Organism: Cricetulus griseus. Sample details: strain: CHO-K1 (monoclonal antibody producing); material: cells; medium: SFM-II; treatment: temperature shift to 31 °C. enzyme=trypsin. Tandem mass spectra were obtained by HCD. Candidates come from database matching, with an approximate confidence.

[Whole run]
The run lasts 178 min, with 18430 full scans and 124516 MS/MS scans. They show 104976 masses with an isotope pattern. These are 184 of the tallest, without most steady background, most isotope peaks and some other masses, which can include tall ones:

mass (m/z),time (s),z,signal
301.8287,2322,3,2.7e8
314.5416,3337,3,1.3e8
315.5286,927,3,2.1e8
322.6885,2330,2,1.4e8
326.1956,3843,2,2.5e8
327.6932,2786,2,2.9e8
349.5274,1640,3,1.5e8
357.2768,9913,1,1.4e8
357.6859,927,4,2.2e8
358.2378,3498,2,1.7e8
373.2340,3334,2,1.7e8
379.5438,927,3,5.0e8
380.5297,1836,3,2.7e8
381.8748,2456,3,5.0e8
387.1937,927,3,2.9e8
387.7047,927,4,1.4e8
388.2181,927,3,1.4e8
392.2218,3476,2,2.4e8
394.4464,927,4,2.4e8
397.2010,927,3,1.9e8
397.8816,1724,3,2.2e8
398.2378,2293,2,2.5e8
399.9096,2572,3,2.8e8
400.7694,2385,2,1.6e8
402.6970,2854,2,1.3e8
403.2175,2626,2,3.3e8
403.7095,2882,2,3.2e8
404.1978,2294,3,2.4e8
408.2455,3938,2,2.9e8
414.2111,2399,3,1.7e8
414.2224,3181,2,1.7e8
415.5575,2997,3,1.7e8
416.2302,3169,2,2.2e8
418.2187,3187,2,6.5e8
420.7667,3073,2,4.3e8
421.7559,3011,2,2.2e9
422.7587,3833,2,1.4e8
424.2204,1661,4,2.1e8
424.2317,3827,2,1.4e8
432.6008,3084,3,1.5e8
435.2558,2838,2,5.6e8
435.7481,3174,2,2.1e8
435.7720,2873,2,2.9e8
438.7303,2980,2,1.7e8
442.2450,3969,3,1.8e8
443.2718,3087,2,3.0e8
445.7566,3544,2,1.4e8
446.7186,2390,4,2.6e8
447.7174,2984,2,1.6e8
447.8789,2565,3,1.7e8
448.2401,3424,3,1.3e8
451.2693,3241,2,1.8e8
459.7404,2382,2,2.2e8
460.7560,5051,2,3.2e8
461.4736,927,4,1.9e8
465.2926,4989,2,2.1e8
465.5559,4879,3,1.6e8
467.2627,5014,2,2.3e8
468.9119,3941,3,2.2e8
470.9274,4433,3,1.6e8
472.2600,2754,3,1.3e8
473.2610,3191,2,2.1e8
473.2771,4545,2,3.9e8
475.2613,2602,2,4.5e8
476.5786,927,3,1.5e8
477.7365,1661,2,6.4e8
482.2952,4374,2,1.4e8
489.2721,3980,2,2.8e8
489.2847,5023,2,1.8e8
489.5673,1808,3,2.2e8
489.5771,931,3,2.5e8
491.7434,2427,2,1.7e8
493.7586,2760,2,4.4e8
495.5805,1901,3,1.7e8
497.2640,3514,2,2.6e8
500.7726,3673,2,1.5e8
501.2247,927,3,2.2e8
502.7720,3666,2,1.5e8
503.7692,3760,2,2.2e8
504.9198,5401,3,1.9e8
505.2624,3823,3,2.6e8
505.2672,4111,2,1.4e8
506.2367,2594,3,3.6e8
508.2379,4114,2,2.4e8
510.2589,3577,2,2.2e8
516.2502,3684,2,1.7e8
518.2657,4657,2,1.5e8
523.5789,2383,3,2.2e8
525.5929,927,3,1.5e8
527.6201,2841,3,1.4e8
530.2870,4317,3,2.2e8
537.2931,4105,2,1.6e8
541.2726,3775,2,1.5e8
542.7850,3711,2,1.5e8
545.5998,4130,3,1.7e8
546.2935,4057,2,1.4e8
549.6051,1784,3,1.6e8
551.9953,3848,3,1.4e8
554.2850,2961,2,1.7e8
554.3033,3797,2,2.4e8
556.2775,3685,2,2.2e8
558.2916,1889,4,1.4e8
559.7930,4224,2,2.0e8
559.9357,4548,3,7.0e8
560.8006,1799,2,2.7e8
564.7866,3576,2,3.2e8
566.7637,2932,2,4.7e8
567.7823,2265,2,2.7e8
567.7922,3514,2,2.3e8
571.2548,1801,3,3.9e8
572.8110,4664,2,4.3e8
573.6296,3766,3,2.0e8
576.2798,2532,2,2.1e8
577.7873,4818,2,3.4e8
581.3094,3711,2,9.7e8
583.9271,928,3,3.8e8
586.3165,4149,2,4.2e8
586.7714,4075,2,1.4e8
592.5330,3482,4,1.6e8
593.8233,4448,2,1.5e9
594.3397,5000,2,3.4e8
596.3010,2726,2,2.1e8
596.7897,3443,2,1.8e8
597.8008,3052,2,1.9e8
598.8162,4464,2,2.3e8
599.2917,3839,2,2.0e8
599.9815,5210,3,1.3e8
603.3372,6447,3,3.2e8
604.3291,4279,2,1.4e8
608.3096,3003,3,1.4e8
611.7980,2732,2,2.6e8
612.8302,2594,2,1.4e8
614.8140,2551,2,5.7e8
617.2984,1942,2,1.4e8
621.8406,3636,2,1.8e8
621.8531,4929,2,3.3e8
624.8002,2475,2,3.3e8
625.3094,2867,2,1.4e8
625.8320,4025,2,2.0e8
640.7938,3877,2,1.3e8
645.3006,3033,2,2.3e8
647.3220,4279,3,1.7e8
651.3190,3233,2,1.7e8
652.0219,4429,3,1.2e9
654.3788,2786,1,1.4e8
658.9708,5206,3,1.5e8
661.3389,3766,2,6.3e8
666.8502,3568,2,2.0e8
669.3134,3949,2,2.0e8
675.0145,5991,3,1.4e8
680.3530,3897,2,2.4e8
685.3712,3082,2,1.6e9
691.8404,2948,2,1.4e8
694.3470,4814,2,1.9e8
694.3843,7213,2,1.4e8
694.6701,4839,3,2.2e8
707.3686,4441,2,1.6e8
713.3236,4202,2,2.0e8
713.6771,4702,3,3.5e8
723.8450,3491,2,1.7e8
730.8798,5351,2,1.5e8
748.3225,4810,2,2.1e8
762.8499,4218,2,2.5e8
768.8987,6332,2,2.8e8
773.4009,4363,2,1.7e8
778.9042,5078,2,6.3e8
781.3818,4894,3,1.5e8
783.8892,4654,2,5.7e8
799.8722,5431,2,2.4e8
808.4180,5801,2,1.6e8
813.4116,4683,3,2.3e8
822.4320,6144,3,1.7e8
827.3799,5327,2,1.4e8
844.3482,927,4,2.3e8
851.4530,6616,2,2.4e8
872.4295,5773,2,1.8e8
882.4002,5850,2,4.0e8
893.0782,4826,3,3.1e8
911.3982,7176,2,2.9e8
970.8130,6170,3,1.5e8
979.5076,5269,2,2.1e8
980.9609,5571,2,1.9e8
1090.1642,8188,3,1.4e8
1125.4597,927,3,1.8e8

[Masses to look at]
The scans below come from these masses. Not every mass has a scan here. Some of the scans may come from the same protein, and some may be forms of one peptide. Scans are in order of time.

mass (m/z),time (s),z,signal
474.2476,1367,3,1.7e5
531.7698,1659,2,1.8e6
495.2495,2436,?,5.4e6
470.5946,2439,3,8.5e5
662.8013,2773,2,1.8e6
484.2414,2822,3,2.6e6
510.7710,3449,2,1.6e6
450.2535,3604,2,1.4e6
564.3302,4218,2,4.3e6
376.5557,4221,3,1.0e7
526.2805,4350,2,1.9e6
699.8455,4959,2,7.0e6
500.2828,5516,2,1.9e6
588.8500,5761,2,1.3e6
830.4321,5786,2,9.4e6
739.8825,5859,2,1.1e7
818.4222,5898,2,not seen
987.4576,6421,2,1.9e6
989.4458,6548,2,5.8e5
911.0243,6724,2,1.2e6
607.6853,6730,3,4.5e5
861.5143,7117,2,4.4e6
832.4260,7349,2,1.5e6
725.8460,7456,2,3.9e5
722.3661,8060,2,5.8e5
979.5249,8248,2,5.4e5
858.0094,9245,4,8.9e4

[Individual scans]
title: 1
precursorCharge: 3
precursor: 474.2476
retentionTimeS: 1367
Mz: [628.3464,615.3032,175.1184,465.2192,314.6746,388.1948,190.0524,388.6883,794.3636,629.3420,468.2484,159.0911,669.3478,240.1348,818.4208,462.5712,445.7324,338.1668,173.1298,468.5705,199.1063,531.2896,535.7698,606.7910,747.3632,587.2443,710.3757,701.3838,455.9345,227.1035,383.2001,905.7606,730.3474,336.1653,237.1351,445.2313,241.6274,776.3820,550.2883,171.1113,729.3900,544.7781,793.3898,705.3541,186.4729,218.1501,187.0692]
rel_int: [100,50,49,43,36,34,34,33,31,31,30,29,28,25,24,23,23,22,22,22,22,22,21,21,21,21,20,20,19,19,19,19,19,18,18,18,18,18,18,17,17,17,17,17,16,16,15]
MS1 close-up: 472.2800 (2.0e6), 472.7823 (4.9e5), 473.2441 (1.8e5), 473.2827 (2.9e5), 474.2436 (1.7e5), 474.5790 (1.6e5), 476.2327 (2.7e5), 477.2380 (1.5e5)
Peptide: HGKPTGNTPPTWK
Confidence: 55%
Source protein: H/ACA ribonucleoprotein complex subunit DKC1 (Dkc1, G3HV92), if the peptide is right
Peak identities: 159.0911 = imm(W), 314.6746 = y5^2, 338.1668 = b7-17^2, 388.1948 = b8-18^2, 388.6883 = b8-17^2, 445.7324 = b9^2, 468.2484 = prec-18^3, 468.5705 = prec-17^3, 531.2896 = y4, 535.7698 = b11-18^2, 544.7781 = b11^2, 628.3464 = y5, 729.3900 = y6, 793.3898 = b8

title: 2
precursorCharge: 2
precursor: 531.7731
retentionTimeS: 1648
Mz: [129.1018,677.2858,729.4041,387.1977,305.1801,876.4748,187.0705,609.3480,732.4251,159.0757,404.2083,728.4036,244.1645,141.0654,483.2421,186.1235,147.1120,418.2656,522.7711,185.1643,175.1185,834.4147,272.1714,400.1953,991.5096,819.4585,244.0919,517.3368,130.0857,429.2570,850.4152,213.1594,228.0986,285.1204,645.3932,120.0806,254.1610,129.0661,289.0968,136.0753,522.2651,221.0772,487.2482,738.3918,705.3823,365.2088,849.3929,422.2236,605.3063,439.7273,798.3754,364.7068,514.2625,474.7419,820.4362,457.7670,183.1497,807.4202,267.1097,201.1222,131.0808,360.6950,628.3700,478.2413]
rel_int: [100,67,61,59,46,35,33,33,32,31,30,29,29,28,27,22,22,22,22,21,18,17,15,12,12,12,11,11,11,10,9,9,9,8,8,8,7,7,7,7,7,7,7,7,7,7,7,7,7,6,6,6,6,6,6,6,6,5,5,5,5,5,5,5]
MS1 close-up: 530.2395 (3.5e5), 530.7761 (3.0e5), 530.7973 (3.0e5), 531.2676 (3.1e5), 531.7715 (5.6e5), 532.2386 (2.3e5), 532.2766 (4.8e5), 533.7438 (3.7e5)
Peptide: ADGSSQVIGTK
Confidence: 99%
Source protein: Dihydrolipoyl dehydrogenase, mitochondrial (DLD, Q8CIZ7)
Peak identities: 129.1018 = y1-18, 130.0857 = y1-17, 147.1120 = y1, 159.0757 = a2, 187.0705 = b2, 244.0919 = b3, 305.1801 = y3, 418.2656 = y4, 487.2482 = y10-18^2, 517.3368 = y5, 522.7711 = prec-18^2, 628.3700 = y6-17, 645.3932 = y6, 732.4251 = y7, 798.3754 = b9-17, 819.4585 = y8, 876.4748 = y9, 991.5096 = y10

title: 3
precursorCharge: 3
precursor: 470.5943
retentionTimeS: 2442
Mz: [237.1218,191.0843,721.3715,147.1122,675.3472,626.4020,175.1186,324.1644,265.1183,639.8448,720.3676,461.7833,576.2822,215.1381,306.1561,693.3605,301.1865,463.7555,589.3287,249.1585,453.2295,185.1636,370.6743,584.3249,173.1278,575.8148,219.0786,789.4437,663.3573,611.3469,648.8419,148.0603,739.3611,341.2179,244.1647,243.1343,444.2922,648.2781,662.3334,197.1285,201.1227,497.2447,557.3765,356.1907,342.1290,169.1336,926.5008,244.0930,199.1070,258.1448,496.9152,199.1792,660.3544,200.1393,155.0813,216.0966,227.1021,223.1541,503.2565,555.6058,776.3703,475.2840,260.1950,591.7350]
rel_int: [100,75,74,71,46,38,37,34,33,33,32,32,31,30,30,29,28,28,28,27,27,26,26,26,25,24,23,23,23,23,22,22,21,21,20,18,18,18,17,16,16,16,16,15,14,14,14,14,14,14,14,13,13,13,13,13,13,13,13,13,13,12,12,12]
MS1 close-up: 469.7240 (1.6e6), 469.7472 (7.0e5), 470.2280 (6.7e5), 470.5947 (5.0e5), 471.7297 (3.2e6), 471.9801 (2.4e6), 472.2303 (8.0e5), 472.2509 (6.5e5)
Peptide: IEQLHSQVQSLK
Confidence: 99%
Source protein: Centrosomal protein (H671_2g6460, A0A061IGQ8)
Peak identities: 147.1122 = y1, 215.1381 = a2, 243.1343 = b2, 260.1950 = y2, 463.7555 = y8^2, 475.2840 = y4, 575.8148 = y10-17^2, 584.3249 = y10^2, 639.8448 = y11-18^2, 648.8419 = y11^2, 789.4437 = y7, 926.5008 = y8

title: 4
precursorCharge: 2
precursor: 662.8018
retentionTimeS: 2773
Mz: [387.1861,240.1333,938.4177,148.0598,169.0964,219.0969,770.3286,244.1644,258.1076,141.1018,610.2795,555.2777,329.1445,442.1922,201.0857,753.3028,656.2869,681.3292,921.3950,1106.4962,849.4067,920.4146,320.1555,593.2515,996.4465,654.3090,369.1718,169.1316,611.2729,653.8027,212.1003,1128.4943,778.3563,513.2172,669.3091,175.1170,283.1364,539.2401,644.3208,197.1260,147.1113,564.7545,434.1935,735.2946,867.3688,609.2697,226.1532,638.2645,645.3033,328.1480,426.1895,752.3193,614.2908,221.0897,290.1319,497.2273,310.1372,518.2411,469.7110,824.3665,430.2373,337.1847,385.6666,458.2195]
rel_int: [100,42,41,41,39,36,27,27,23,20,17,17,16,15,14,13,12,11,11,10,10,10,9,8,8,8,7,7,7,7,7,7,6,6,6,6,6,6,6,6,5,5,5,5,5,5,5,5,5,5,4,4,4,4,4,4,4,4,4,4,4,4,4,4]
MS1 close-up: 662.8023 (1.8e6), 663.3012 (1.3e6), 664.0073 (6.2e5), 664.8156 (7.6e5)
Peptide: AGEAPTENPAPAAE
Confidence: 99%
Source protein: Y box protein 3 (A0A8C2M9T2)
Peak identities: 141.1018 = int. AP-28, 148.0598 = y1, 169.0964 = int. AP, 201.0857 = y2-18, 212.1003 = int. NP, 219.0969 = y2, 240.1333 = int. APA, 258.1076 = b3, 283.1364 = int. NPA, 290.1319 = y3, 310.1372 = int. PTE-18, 328.1480 = int. PTE, 329.1445 = b4, 337.1847 = int. PAPA, 369.1718 = y4-18, 387.1861 = y4, 442.1922 = int. PTEN, 458.2195 = y5, 539.2401 = int. PTENP, 555.2777 = y6, 610.2795 = int. PTENPA, 653.8027 = prec-18^2, 654.3090 = prec-18^2+i, 656.2869 = b7, 752.3193 = b8-18, 753.3028 = b8-17, 770.3286 = b8, 920.4146 = b10-18, 921.3950 = b10-17, 938.4177 = b10

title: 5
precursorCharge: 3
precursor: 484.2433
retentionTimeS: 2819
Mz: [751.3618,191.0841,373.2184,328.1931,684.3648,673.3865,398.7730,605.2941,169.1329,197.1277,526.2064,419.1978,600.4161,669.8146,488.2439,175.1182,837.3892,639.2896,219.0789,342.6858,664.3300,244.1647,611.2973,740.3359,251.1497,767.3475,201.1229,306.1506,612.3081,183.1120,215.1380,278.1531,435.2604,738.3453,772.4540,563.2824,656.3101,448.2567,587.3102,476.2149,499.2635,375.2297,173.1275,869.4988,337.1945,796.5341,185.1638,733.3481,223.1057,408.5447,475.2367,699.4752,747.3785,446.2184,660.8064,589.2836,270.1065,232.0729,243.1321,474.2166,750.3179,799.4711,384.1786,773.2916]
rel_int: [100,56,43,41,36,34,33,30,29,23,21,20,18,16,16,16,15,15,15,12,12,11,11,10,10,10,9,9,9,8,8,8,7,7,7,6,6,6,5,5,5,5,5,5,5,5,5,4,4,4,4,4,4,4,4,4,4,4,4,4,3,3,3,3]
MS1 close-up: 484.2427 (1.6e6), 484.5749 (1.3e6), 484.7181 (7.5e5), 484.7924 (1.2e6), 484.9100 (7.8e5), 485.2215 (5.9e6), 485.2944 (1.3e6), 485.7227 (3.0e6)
Peptide: IHC(cam)DLQPVDPTR
Confidence: 90%
Source protein: Endoglin (Eng, A0A8C2MBV1)
Peak identities: 175.1182 = y1, 251.1497 = b2, 342.6858 = y6^2, 373.2184 = y3, 384.1786 = b6^2, 488.2439 = y4, 526.2064 = b4, 587.3102 = y5, 611.2973 = a5, 639.2896 = b5, 660.8064 = y11-17^2, 684.3648 = y6, 750.3179 = b6-17, 767.3475 = b6
Probable co-eluting peptide: SMSTDGLMK (2+, m/z 485.22): 219.0789 = b2, 278.1531 = y2, 448.2567 = y4, 563.2824 = y5, 664.3300 = y6, 751.3618 = y7

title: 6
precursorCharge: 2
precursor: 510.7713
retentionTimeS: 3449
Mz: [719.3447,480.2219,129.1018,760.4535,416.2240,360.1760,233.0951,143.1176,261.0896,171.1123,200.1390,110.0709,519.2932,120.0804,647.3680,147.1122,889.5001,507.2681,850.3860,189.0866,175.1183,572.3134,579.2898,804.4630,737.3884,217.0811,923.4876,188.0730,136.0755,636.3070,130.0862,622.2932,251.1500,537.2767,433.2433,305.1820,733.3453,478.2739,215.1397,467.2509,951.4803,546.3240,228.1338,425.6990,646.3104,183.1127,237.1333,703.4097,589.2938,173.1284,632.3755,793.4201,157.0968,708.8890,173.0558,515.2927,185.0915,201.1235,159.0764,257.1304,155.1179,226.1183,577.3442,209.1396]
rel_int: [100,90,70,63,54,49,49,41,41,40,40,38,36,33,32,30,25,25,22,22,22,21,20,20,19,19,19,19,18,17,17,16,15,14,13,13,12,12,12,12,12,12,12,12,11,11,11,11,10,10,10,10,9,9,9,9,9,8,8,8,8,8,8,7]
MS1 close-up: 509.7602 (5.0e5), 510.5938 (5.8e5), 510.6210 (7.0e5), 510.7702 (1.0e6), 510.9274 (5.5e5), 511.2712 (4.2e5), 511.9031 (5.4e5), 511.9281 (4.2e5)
Peptide: MELTLQASK
Confidence: 99%
Source protein: Endoglin (Eng, A0A8C2MBV1)
Peak identities: 129.1018 = y1-18, 130.0862 = y1-17, 147.1122 = y1, 233.0951 = a2, 261.0896 = b2, 305.1820 = y3, 433.2433 = y4, 546.3240 = y5, 647.3680 = y6, 760.4535 = y7, 889.5001 = y8

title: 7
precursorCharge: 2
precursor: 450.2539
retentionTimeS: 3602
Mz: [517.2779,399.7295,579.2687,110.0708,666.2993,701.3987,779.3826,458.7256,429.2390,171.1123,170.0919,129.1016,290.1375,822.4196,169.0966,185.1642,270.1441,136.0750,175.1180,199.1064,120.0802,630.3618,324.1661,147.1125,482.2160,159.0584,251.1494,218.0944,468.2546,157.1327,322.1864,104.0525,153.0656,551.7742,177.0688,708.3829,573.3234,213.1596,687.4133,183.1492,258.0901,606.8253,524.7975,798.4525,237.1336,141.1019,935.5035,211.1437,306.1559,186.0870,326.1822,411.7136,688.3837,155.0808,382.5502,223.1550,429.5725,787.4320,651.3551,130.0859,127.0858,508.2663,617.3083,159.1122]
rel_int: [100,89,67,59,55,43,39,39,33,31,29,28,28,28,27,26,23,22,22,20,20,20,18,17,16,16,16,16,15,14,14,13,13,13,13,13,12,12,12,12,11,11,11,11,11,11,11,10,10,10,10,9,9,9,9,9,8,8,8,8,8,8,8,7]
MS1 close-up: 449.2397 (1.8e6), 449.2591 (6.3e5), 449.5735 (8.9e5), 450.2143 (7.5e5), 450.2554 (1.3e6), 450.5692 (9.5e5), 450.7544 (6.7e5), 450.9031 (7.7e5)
Peptide: TPAIPC(cam)LK
Confidence: 99%
Source protein: Alpha-methylacyl-CoA racemase (LOC100758278, A0A3L7I507)
Peak identities: 129.1016 = y1-18, 130.0859 = y1-17, 147.1125 = y1, 171.1123 = a2, 199.1064 = b2, 270.1441 = b3, 399.7295 = y7^2, 517.2779 = y4, 630.3618 = y5, 701.3987 = y6, 798.4525 = y7
Probable co-eluting peptide: NMSVHLSPC(cam)FR (3+, m/z 449.88): 175.1180 = y1, 322.1864 = y2, 482.2160 = y3, 579.2687 = y4, 666.2993 = y5, 779.3826 = y6

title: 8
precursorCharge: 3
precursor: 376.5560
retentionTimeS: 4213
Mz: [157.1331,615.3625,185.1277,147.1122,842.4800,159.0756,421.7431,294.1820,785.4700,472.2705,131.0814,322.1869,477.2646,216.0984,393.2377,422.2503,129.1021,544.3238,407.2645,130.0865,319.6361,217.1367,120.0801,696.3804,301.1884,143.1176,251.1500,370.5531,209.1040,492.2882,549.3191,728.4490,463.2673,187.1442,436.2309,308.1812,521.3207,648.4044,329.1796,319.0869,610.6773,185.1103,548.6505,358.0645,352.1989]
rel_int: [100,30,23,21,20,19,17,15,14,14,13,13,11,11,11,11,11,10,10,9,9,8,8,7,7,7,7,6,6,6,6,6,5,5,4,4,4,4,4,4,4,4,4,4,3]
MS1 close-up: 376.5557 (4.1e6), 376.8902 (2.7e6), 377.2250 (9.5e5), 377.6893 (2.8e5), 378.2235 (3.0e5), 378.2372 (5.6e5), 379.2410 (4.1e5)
Peptide: ALTGGIAHLFK
Confidence: 99%
Source protein: a variant or close relative of Dihydrolipoyl dehydrogenase, mitochondrial (DLD, Q8CIZ7)
Peak identities: 120.0801 = imm(F), 129.1021 = y1-18, 130.0865 = y1-17, 131.0814 = int. TG-28, 147.1122 = y1, 157.1331 = a2, 159.0756 = int. TG, 185.1277 = b2, 209.1040 = int. AH, 216.0984 = int. TGG, 251.1500 = int. HL, 294.1820 = y2, 308.1812 = y5^2, 322.1869 = int. IAH, 329.1796 = int. LTGG, 352.1989 = b8-18^2, 370.5531 = prec-18^3, 393.2377 = y7^2, 407.2645 = y3, 421.7431 = y8^2, 463.2673 = y9-18^2, 472.2705 = y9^2, 544.3238 = y4, 615.3625 = y5, 728.4490 = y6, 785.4700 = y7, 842.4800 = y8

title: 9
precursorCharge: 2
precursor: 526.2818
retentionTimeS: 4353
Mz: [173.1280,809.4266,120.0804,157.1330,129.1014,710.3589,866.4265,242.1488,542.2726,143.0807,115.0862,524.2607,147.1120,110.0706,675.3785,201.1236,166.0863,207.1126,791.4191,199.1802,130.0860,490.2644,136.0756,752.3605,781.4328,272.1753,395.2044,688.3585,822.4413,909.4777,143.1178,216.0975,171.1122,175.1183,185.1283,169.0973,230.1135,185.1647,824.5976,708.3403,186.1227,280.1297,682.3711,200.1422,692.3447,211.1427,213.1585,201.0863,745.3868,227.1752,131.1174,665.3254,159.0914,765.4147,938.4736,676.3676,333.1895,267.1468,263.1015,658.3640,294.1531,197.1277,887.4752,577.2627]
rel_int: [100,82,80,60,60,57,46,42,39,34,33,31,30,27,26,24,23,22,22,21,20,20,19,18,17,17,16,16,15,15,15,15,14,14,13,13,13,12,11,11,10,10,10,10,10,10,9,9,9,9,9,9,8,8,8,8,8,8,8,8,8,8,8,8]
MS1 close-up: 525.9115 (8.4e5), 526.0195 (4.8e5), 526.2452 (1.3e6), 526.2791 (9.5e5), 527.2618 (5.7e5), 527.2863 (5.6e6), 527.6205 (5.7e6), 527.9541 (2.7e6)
Peptide: AASFGKPINF
Confidence: 99%
Source protein: Dihydrolipoyl dehydrogenase, mitochondrial (DLD, Q8CIZ7)
Peak identities: 115.0862 = a2, 120.0804 = imm(F), 143.0807 = b2, 166.0863 = y1, 230.1135 = b3, 263.1015 = y2-17, 280.1297 = y2, 333.1895 = int. FGK, 490.2644 = y4, 658.3640 = y6-17, 675.3785 = y6, 822.4413 = y7, 909.4777 = y8

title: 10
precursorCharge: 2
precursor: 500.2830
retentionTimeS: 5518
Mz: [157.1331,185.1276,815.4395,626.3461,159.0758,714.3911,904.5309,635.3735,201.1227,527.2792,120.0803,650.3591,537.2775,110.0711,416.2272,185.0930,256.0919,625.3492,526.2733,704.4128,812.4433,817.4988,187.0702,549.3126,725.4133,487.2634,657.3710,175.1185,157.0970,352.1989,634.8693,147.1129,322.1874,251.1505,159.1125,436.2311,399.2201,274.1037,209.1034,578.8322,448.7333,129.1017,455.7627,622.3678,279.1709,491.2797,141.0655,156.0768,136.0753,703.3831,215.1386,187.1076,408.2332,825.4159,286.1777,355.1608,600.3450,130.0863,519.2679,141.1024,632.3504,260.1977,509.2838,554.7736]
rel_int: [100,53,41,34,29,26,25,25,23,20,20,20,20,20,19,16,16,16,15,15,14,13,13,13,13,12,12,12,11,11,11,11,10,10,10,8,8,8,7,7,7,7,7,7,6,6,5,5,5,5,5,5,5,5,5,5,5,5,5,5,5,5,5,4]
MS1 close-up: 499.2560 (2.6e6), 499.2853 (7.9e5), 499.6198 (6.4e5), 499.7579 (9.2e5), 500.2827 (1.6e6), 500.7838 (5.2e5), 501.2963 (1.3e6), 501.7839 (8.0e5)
Compared with scan 8, this peptide measures about 128.09 Da lighter. The peaks in common include that scan's b2. Shifted by that mass: scan 8's y3 to 279.1709 (y2 here), y4 to 416.2272 (y3 here), y5 to 487.2634 (y4 here), y6 to 600.3450 (y5 here), y7 to 657.3710 (y6 here).
Peptide: ALTGGIAHLF
Confidence: 99%
Source protein: a variant or close relative of Dihydrolipoyl dehydrogenase, mitochondrial (DLD, Q8CIZ7)
Peak identities: 110.0711 = imm(H), 120.0803 = imm(F), 157.1331 = a2, 185.1276 = b2, 279.1709 = y2, 286.1777 = b3, 322.1874 = int. IAH, 352.1989 = b8-18^2, 399.2201 = y8-18^2, 416.2272 = y3, 455.7627 = y9-18^2, 487.2634 = y4, 491.2797 = prec-18^2, 600.3450 = y5, 657.3710 = y6, 703.3831 = b8-18, 714.3911 = y7, 815.4395 = y8

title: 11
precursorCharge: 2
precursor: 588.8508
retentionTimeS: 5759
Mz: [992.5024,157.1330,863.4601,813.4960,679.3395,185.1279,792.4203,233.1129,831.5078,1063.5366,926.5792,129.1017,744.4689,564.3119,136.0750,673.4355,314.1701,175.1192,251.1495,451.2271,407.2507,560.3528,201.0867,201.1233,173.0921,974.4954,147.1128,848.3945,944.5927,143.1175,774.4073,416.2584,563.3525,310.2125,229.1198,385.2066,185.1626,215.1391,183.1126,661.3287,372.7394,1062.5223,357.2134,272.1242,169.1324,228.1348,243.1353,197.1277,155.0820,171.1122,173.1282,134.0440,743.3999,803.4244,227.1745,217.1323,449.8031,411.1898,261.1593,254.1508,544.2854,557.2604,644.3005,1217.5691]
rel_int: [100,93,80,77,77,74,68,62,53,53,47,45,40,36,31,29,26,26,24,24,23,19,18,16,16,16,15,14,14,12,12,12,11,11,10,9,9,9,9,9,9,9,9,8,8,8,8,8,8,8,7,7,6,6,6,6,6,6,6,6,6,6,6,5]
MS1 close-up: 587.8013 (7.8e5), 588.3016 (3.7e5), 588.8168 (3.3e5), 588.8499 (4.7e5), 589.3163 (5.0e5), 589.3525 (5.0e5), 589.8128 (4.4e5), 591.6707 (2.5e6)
Peptide: LHPVILASIVD
Confidence: 99%
Source protein: Eukaryotic translation initiation factor 3 subunit F (Eif3f, A0A8C2LP68)
Peak identities: 134.0440 = y1, 233.1129 = y2, 251.1495 = b2, 310.2125 = int. PVI, 372.7394 = b7^2, 407.2507 = b8-18^2, 416.2584 = b8^2, 560.3528 = b5, 673.4355 = b6, 744.4689 = b7, 813.4960 = b8-18, 831.5078 = b8, 926.5792 = b9-18, 944.5927 = b9

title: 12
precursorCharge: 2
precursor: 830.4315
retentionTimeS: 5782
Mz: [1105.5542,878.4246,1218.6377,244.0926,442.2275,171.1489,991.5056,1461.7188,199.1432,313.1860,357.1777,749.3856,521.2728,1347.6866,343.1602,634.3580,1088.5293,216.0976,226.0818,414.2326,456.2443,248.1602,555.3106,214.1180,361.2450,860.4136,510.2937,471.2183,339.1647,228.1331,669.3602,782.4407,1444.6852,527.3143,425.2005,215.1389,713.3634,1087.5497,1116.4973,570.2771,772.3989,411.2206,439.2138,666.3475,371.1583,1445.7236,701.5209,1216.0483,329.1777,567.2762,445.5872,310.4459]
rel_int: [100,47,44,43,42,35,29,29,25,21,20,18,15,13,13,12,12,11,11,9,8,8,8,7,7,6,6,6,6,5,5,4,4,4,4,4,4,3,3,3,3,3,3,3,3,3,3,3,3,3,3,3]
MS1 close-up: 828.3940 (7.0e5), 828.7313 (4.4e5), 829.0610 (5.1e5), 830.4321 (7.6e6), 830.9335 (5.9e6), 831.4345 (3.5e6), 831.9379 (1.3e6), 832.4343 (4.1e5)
Peptide: VVNEINIEDLC(cam)LTK
Confidence: 99%
Source protein: CDGSH iron-sulfur domain-containing protein 2 (Cisd2, A0A3L7IDG1)
Peak identities: 171.1489 = a2, 199.1432 = b2, 214.1180 = int. VN, 215.1389 = int. LT, 216.0976 = int. NE-28, 226.0818 = int. NE-18, 228.1331 = int. IN, 244.0926 = int. NE, 248.1602 = y2, 313.1860 = b3, 339.1647 = int. NEI-18, 343.1602 = int. VNE, 357.1777 = int. NEI, 361.2450 = y3, 414.2326 = a4, 425.2005 = b4-17, 442.2275 = b4, 456.2443 = int. VNEI, 471.2183 = int. NEIN, 521.2728 = y4, 527.3143 = a5, 555.3106 = b5, 634.3580 = y5, 669.3602 = b6, 749.3856 = y6, 782.4407 = b7, 860.4136 = y7-18, 878.4246 = y7, 991.5056 = y8, 1087.5497 = y9-18, 1088.5293 = y9-17, 1105.5542 = y9, 1218.6377 = y10, 1347.6866 = y11, 1444.6852 = y12-17, 1461.7188 = y12

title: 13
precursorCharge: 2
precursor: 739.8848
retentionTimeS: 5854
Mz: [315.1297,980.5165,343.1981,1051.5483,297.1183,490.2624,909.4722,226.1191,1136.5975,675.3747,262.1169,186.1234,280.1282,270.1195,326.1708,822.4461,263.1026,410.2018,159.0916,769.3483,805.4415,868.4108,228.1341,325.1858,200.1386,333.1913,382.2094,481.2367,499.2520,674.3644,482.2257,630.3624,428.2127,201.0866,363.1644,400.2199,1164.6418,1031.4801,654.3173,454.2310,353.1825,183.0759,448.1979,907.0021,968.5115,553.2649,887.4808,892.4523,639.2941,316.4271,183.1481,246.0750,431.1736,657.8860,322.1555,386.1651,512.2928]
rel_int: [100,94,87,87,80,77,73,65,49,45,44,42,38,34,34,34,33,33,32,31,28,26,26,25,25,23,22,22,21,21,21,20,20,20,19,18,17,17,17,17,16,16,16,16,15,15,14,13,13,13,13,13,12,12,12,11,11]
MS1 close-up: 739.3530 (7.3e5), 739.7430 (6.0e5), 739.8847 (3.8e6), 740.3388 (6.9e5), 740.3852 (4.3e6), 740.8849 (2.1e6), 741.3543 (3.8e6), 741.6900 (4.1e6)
Relative to scan 9, the neutral mass is about 427.21 Da heavier. The peaks in common include that scan's y2, y4, y6, y7 and y8.
Peptide: EANLAASFGKPINF
Confidence: 99%
Source protein: Dihydrolipoyl dehydrogenase, mitochondrial (DLD, Q8CIZ7)
Peak identities: 183.0759 = b2-18, 186.1234 = int. GK, 200.1386 = int. NL-28, 201.0866 = b2, 228.1341 = int. NL, 262.1169 = y2-18, 263.1026 = y2-17, 280.1282 = y2, 297.1183 = b3-18, 315.1297 = b3, 325.1858 = int. PIN, 333.1913 = int. FGK, 343.1981 = int. LAAS, 363.1644 = int. ASFG, 400.2199 = a4, 410.2018 = b4-18, 428.2127 = b4, 481.2367 = b5-18, 482.2257 = b5-17, 490.2624 = y4, 499.2520 = b5, 553.2649 = b6-17, 675.3747 = y6, 822.4461 = y7, 892.4523 = y8-17, 909.4722 = y8, 980.5165 = y9, 1051.5483 = y10, 1164.6418 = y11

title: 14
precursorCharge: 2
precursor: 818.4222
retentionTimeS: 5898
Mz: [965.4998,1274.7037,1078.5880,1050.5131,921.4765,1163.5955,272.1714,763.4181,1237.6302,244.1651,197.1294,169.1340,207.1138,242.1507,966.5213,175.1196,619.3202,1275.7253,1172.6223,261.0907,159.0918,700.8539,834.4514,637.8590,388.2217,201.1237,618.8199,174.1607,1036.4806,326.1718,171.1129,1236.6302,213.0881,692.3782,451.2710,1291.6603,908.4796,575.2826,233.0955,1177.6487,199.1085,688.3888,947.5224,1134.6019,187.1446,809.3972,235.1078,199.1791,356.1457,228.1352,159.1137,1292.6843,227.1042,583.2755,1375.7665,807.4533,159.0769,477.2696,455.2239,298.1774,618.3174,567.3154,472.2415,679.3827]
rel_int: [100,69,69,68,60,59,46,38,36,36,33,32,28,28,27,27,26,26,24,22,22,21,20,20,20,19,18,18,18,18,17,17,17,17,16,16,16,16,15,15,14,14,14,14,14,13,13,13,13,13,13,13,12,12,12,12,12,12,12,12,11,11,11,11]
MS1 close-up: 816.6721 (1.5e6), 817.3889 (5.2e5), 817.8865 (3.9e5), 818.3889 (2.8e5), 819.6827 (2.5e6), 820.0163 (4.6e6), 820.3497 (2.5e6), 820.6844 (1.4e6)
Peptide: ETLQLESAAEAAFVR picked at isotope +1
Confidence: 99%
Source protein: DNA mismatch repair protein (Msh2, A0A8C2QPM9)
Peak identities: 175.1196 = y1, 213.0881 = b2-18, 326.1718 = b3-18, 472.2415 = b4, 567.3154 = b5-18, 692.3782 = y6, 763.4181 = y7, 809.3972 = prec-17^2, 834.4514 = y8, 921.4765 = y9, 1050.5131 = y10, 1163.5955 = y11, 1291.6603 = y12

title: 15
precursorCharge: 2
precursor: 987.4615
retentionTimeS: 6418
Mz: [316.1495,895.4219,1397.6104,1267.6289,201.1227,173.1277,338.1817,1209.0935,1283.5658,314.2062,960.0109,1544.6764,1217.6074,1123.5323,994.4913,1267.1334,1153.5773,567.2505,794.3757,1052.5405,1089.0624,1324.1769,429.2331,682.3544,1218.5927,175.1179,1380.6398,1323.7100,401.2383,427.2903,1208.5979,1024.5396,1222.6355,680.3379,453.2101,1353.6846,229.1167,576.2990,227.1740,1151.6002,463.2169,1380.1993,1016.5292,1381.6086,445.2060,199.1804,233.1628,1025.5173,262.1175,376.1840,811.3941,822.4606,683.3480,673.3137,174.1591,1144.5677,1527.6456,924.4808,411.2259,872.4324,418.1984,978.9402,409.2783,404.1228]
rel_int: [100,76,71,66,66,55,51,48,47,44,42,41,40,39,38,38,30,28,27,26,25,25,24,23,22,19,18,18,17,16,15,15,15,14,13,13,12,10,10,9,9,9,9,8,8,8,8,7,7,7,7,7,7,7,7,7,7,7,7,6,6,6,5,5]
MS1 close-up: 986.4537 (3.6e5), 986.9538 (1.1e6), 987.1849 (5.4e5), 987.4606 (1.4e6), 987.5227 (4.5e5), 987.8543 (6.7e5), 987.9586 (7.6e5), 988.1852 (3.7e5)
Peptide: TADGEFMAVGAIEPQFYK
Confidence: 90%
Source protein: Alpha-methylacyl-CoA racemase (LOC100758278, A0A3L7I507)
Peak identities: 576.2990 = y10^2, 682.3544 = y5, 794.3757 = y6-17, 811.3941 = y6, 924.4808 = y7, 978.9402 = prec-17^2, 1052.5405 = y9, 1151.6002 = y10, 1222.6355 = y11, 1353.6846 = y12

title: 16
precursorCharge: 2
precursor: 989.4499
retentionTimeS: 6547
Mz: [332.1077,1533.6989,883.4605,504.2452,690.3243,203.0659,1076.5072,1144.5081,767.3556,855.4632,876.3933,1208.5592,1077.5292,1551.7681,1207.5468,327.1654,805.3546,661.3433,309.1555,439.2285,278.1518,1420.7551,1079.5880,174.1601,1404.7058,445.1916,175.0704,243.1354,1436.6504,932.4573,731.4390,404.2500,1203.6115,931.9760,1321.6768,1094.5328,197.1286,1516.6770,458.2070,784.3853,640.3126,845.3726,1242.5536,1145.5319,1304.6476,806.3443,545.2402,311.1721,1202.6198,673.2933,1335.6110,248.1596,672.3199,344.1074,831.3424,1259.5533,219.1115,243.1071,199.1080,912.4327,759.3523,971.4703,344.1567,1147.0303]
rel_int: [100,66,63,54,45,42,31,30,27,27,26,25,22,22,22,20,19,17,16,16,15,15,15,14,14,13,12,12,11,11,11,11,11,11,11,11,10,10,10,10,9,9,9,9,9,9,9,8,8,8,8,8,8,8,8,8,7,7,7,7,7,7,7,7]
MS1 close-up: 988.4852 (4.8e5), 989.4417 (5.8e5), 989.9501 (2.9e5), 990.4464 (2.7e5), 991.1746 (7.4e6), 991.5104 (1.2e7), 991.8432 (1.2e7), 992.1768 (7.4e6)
Peptide: SDELPTQMSIADWPEMK
Confidence: 99%
Source protein: Alpha-methylacyl-CoA racemase (LOC100758278, A0A3L7I507)
Peak identities: 175.0704 = a2, 199.1080 = int. PT, 203.0659 = b2, 243.1354 = int. EL, 278.1518 = y2, 309.1555 = int. PTQ-18, 327.1654 = int. PTQ, 332.1077 = b3, 445.1916 = b4, 458.2070 = int. PTQM, 504.2452 = y4, 545.2402 = int. PTQMS, 672.3199 = y5-18, 673.2933 = y5-17, 690.3243 = y5, 767.3556 = y13^2, 805.3546 = y6, 876.3933 = y7, 971.4703 = y8-18, 1076.5072 = y9, 1207.5468 = y10, 1208.5592 = y10+i, 1335.6110 = y11, 1436.6504 = y12, 1516.6770 = y13-17, 1533.6989 = y13

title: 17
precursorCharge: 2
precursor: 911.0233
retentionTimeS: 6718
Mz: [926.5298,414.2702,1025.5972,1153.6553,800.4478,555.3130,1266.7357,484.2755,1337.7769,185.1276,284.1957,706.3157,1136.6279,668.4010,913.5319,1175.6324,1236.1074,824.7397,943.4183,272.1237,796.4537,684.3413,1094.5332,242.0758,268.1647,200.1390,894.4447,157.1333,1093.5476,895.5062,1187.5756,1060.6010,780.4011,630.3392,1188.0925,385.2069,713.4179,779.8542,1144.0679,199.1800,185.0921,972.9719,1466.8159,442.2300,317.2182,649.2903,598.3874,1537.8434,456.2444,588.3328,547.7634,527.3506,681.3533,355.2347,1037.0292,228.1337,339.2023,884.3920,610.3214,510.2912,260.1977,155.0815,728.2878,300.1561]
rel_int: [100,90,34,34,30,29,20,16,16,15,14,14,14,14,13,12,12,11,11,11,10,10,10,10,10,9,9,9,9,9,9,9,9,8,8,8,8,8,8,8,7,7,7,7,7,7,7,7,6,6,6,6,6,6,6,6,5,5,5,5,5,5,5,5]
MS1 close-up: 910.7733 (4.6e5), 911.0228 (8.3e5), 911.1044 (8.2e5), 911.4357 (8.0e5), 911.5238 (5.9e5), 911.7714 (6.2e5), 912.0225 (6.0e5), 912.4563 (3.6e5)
Peptide: ALVAEALQVPQLAAEAVK
Confidence: 99%
Source protein: H/ACA ribonucleoprotein complex subunit DKC1 (Dkc1, G3HV92)
Peak identities: 157.1333 = a2, 185.1276 = b2, 200.1390 = int. QV-28, 228.1337 = int. QV, 272.1237 = int. AEA, 284.1957 = b3, 300.1561 = int. VAE, 317.2182 = y3, 339.2023 = int. PQL, 355.2347 = b4, 385.2069 = int. AEAL, 442.2300 = int. EALQ, 484.2755 = b5, 555.3130 = b6, 588.3328 = y6, 610.3214 = int. PQLAAE, 668.4010 = b7, 796.4537 = b8, 926.5298 = y9, 1025.5972 = y10, 1136.6279 = y11-17, 1153.6553 = y11, 1266.7357 = y12, 1337.7769 = y13, 1466.8159 = y14, 1537.8434 = y15
Probable co-eluting peptide: GSDPSTNQRPPSEMADFLSDAIPGLK (3+, m/z 910.77): 260.1977 = y2, 414.2702 = y4, 527.3506 = y5, 598.3874 = y6, 713.4179 = y7, 800.4478 = y8, 913.5319 = y9, 943.4183 = b9, 1060.6010 = y10, 1175.6324 = y11

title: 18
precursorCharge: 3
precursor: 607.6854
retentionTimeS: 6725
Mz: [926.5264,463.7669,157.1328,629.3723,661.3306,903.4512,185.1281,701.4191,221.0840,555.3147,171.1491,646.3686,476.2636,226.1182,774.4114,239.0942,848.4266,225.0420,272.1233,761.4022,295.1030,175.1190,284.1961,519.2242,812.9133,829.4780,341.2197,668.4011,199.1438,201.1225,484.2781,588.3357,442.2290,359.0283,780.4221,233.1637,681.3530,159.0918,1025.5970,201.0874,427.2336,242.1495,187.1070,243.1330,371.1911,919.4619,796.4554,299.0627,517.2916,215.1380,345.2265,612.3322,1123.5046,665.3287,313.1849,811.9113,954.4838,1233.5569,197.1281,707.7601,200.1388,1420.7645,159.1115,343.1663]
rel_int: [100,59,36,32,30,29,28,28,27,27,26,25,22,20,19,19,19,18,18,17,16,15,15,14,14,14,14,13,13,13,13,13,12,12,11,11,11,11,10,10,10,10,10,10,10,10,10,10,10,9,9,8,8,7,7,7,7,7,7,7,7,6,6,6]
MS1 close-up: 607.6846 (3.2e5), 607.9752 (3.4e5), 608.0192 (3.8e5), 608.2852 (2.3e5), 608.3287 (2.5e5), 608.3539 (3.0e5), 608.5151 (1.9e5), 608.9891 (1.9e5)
The same neutral mass as scan 17, at another charge and at about the same time. Shared peaks include scan 17's b3, b5, b6, b7, b8, y6, y9 and y10.
Peptide: ALVAEALQVPQLAAEAVK
Confidence: 99%
Source protein: H/ACA ribonucleoprotein complex subunit DKC1 (Dkc1, G3HV92)
Peak identities: 157.1328 = a2, 159.1115 = y3^2, 185.1281 = b2, 272.1233 = int. AEA, 284.1961 = b3, 313.1849 = int. ALQ, 341.2197 = int. LQV, 371.1911 = int. VAEA, 442.2290 = int. EALQ, 463.7669 = y9^2, 484.2781 = b5, 517.2916 = y5, 555.3147 = b6, 588.3357 = y6, 668.4011 = b7, 701.4191 = y7, 796.4554 = b8, 829.4780 = y8, 926.5264 = y9, 1025.5970 = y10

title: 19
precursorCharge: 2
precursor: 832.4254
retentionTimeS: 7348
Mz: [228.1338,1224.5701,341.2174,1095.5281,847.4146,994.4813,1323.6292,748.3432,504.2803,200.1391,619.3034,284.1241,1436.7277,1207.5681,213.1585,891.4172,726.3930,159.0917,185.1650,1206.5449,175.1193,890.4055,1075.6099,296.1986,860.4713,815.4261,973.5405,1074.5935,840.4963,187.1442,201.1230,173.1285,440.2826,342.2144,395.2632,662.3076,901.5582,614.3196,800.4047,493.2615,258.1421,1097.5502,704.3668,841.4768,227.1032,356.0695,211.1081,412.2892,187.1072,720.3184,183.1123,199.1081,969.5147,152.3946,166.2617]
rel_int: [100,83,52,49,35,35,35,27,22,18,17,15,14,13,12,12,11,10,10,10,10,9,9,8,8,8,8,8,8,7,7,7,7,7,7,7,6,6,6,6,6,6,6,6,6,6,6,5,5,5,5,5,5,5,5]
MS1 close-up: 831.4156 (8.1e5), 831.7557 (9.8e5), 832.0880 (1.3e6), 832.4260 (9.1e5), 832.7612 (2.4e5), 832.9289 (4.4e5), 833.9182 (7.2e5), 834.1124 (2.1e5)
Peptide: LNLVETFVEDSELR
Confidence: 99%
Source protein: DNA mismatch repair protein (Msh2, A0A8C2QPM9)
Peak identities: 175.1193 = y1, 185.1650 = int. LV-28, 200.1391 = a2, 211.1081 = b2-17, 213.1585 = int. LV, 228.1338 = b2, 341.2174 = b3, 412.2892 = a4, 440.2826 = b4, 504.2803 = y4, 619.3034 = y5, 748.3432 = y6, 847.4146 = y7, 994.4813 = y8, 1095.5281 = y9, 1224.5701 = y10, 1323.6292 = y11, 1436.7277 = y12

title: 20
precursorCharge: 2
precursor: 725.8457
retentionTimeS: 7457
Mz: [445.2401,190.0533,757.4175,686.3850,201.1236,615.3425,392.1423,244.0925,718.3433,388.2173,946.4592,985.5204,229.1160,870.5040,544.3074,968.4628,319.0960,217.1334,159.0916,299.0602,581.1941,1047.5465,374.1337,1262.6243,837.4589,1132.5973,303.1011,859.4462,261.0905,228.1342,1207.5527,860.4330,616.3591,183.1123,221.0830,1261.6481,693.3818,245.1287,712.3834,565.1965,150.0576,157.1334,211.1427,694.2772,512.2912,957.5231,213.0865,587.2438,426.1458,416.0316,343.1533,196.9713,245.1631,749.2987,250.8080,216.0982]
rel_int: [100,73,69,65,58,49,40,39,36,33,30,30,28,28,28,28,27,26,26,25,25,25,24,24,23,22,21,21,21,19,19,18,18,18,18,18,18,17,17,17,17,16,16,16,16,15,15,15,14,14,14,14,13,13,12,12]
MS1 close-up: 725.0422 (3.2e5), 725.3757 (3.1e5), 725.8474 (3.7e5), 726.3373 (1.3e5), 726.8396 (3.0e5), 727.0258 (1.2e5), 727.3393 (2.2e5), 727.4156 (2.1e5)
Peptide: (ac)-M(ox)EFDLAAAVGPGSK
Confidence: 99%
Source protein: Immortalization up-regulated protein-like (LOC113837215, A0A8C2QHI2)
Peak identities: 190.0533 = b1, 228.1342 = int. AVG, 319.0960 = b2, 374.1337 = int. EFD-18, 388.2173 = y4, 392.1423 = int. EFD, 445.2401 = y5, 544.3074 = y6, 581.1941 = b4, 615.3425 = y7, 686.3850 = y8, 694.2772 = b5, 757.4175 = y9, 870.5040 = y10, 985.5204 = y11, 1132.5973 = y12, 1261.6481 = y13

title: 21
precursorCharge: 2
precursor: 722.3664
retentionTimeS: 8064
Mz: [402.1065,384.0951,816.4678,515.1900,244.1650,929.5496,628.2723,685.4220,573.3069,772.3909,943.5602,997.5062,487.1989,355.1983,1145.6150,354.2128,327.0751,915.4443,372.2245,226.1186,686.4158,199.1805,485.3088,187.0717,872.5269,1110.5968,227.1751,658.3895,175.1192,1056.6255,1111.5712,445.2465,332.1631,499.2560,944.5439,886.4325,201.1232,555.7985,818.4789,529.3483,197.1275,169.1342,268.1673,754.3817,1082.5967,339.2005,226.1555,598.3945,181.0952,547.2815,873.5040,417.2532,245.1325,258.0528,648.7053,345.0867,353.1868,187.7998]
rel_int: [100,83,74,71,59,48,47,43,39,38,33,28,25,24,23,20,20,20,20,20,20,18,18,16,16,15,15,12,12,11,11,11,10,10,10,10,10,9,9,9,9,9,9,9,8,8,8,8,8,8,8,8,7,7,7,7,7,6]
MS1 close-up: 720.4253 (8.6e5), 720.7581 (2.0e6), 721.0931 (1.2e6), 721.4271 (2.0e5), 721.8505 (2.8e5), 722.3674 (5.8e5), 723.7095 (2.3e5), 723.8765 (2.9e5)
Peptide: C(cam)N(-nh3)SGLLMSLIQPK
Confidence: 75%
Source protein: Endoglin (Eng, A0A8C2MBV1), if the peptide is right
Peak identities: 199.1805 = int. LL-28, 201.1232 = int. SL, 226.1186 = int. QP, 226.1555 = y2-18, 227.1751 = int. LL, 244.1650 = y2, 245.1325 = int. LM, 258.0528 = b2, 327.0751 = b3-18, 332.1631 = int. LMS, 339.2005 = int. IQP, 345.0867 = b3, 354.2128 = y3-18, 355.1983 = y3-17, 372.2245 = y3, 384.0951 = b4-18, 402.1065 = b4, 445.2465 = int. LLMS, 485.3088 = y4, 487.1989 = a5, 515.1900 = b5, 598.3945 = y5, 628.2723 = b6, 685.4220 = y6, 816.4678 = y7, 929.5496 = y8

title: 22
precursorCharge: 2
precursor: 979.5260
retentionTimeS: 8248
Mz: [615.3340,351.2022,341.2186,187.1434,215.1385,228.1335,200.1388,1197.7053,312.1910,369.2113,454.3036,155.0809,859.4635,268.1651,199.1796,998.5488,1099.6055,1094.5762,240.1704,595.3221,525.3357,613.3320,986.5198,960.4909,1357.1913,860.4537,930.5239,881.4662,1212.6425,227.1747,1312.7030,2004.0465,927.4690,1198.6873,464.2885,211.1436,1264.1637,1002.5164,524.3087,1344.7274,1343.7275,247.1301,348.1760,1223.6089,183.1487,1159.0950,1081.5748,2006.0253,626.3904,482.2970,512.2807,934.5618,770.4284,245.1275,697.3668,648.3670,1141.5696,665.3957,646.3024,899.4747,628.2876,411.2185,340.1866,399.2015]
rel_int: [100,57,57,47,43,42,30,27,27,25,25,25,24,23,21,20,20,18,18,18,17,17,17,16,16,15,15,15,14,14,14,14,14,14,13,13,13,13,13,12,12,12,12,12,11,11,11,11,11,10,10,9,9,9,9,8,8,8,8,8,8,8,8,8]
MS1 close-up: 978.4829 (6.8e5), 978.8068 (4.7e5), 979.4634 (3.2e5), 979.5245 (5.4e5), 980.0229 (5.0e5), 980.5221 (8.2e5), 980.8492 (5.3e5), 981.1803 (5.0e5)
Peptide: NILIATGSEVTPFPGITID
Confidence: 99%
Source protein: Dihydrolipoyl dehydrogenase, mitochondrial (DLD, Q8CIZ7)
Peak identities: 200.1388 = a2, 228.1335 = b2, 247.1301 = y2, 268.1651 = int. PGI, 341.2186 = b3, 348.1760 = y3, 369.2113 = int. PGIT, 399.2015 = int. PFPG, 454.3036 = b4, 482.2970 = int. PGITI, 525.3357 = b5, 613.3320 = int. PFPGIT, 615.3340 = y6, 626.3904 = b6, 665.3957 = b7-18, 770.4284 = b8, 859.4635 = y8, 881.4662 = b9-18, 899.4747 = b9, 960.4909 = y9, 998.5488 = b10, 1081.5748 = b11-18, 1099.6055 = b11, 1343.7275 = b13, 1344.7274 = b13+i

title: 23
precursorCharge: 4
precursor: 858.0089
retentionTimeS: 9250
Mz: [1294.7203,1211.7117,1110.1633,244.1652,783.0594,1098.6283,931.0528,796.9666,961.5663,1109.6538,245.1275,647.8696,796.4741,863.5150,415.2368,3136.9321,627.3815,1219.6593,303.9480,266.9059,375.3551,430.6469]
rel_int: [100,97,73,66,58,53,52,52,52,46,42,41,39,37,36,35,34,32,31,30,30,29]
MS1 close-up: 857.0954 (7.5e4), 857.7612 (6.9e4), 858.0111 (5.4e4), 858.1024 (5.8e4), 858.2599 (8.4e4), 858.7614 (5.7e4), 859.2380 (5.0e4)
Peptide: LTVSEWLRLLPFLGVLALLGYLAVRPFFPK
Confidence: 60%
Source protein: CDGSH iron-sulfur domain-containing protein 2 (Cisd2, A0A3L7IDG1), if the peptide is right
Peak identities: 244.1652 = y2, 245.1275 = int. PF, 627.3815 = int. PFLGVL, 647.8696 = y11^2, 796.4741 = y14^2, 931.0528 = y17^2, 961.5663 = y8, 1098.6283 = b9, 1109.6538 = y20^2, 1110.1633 = y20^2+i, 1211.7117 = b10, 1294.7203 = y11

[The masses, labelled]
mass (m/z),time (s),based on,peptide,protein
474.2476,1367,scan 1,HGKPTGNTPPTWK (uncertain),"Dkc1, if the peptide is right"
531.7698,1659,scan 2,ADGSSQVIGTK,DLD
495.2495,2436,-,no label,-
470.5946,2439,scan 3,IEQLHSQVQSLK,Centrosomal protein (A0A061IGQ8)
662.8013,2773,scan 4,AGEAPTENPAPAAE,Y box protein 3 (A0A8C2M9T2)
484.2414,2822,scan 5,IHC(cam)DLQPVDPTR,Eng
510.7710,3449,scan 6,MELTLQASK,Eng
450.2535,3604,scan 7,TPAIPC(cam)LK,Alpha-methylacyl-CoA racemase (A0A3L7I507)
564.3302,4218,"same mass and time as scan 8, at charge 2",ALTGGIAHLFK,a variant or close relative of DLD
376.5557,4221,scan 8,ALTGGIAHLFK,a variant or close relative of DLD
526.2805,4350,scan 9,AASFGKPINF,DLD
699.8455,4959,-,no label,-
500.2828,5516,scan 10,ALTGGIAHLF,a variant or close relative of DLD
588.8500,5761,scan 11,LHPVILASIVD,Eif3f
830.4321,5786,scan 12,VVNEINIEDLC(cam)LTK,Cisd2
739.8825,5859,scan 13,EANLAASFGKPINF,DLD
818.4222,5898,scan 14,ETLQLESAAEAAFVR picked at isotope +1,Msh2
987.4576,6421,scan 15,TADGEFMAVGAIEPQFYK,Alpha-methylacyl-CoA racemase (A0A3L7I507)
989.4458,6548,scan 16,SDELPTQMSIADWPEMK,Alpha-methylacyl-CoA racemase (A0A3L7I507)
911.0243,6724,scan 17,ALVAEALQVPQLAAEAVK,Dkc1
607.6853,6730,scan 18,ALVAEALQVPQLAAEAVK,Dkc1
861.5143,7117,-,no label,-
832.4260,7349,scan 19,LNLVETFVEDSELR,Msh2
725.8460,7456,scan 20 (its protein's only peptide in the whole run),(ac)-M(ox)EFDLAAAVGPGSK,Immortalization up-regulated protein-like (A0A8C2QHI2) (rests on one peptide)
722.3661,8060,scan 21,C(cam)N(-nh3)SGLLMSLIQPK (uncertain),"Eng, if the peptide is right"
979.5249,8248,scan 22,NILIATGSEVTPFPGITID,DLD
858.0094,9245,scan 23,LTVSEWLRLLPFLGVLALLGYLAVRPFFPK (uncertain),"Cisd2, if the peptide is right"

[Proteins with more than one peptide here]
- Scans 2, 8, 9, 10, 13 and 22: 6 peptides of Dihydrolipoyl dehydrogenase, mitochondrial (DLD, Q8CIZ7) or of its close relatives.
- Scans 5 and 6: 2 peptides of Endoglin (Eng, A0A8C2MBV1). These scans cover residues 28-39 and 77-85 of its 663 residues. Scan 21 may belong here too.
- Scans 7, 15 and 16: 3 peptides of Alpha-methylacyl-CoA racemase (LOC100758278, A0A3L7I507). These scans cover residues 225-242, 252-268 and 334-341 of its 382 residues.
- Scans 14 and 19: 2 peptides of DNA mismatch repair protein (Msh2, A0A8C2QPM9). These scans cover residues 7-21 and 360-373 of its 934 residues.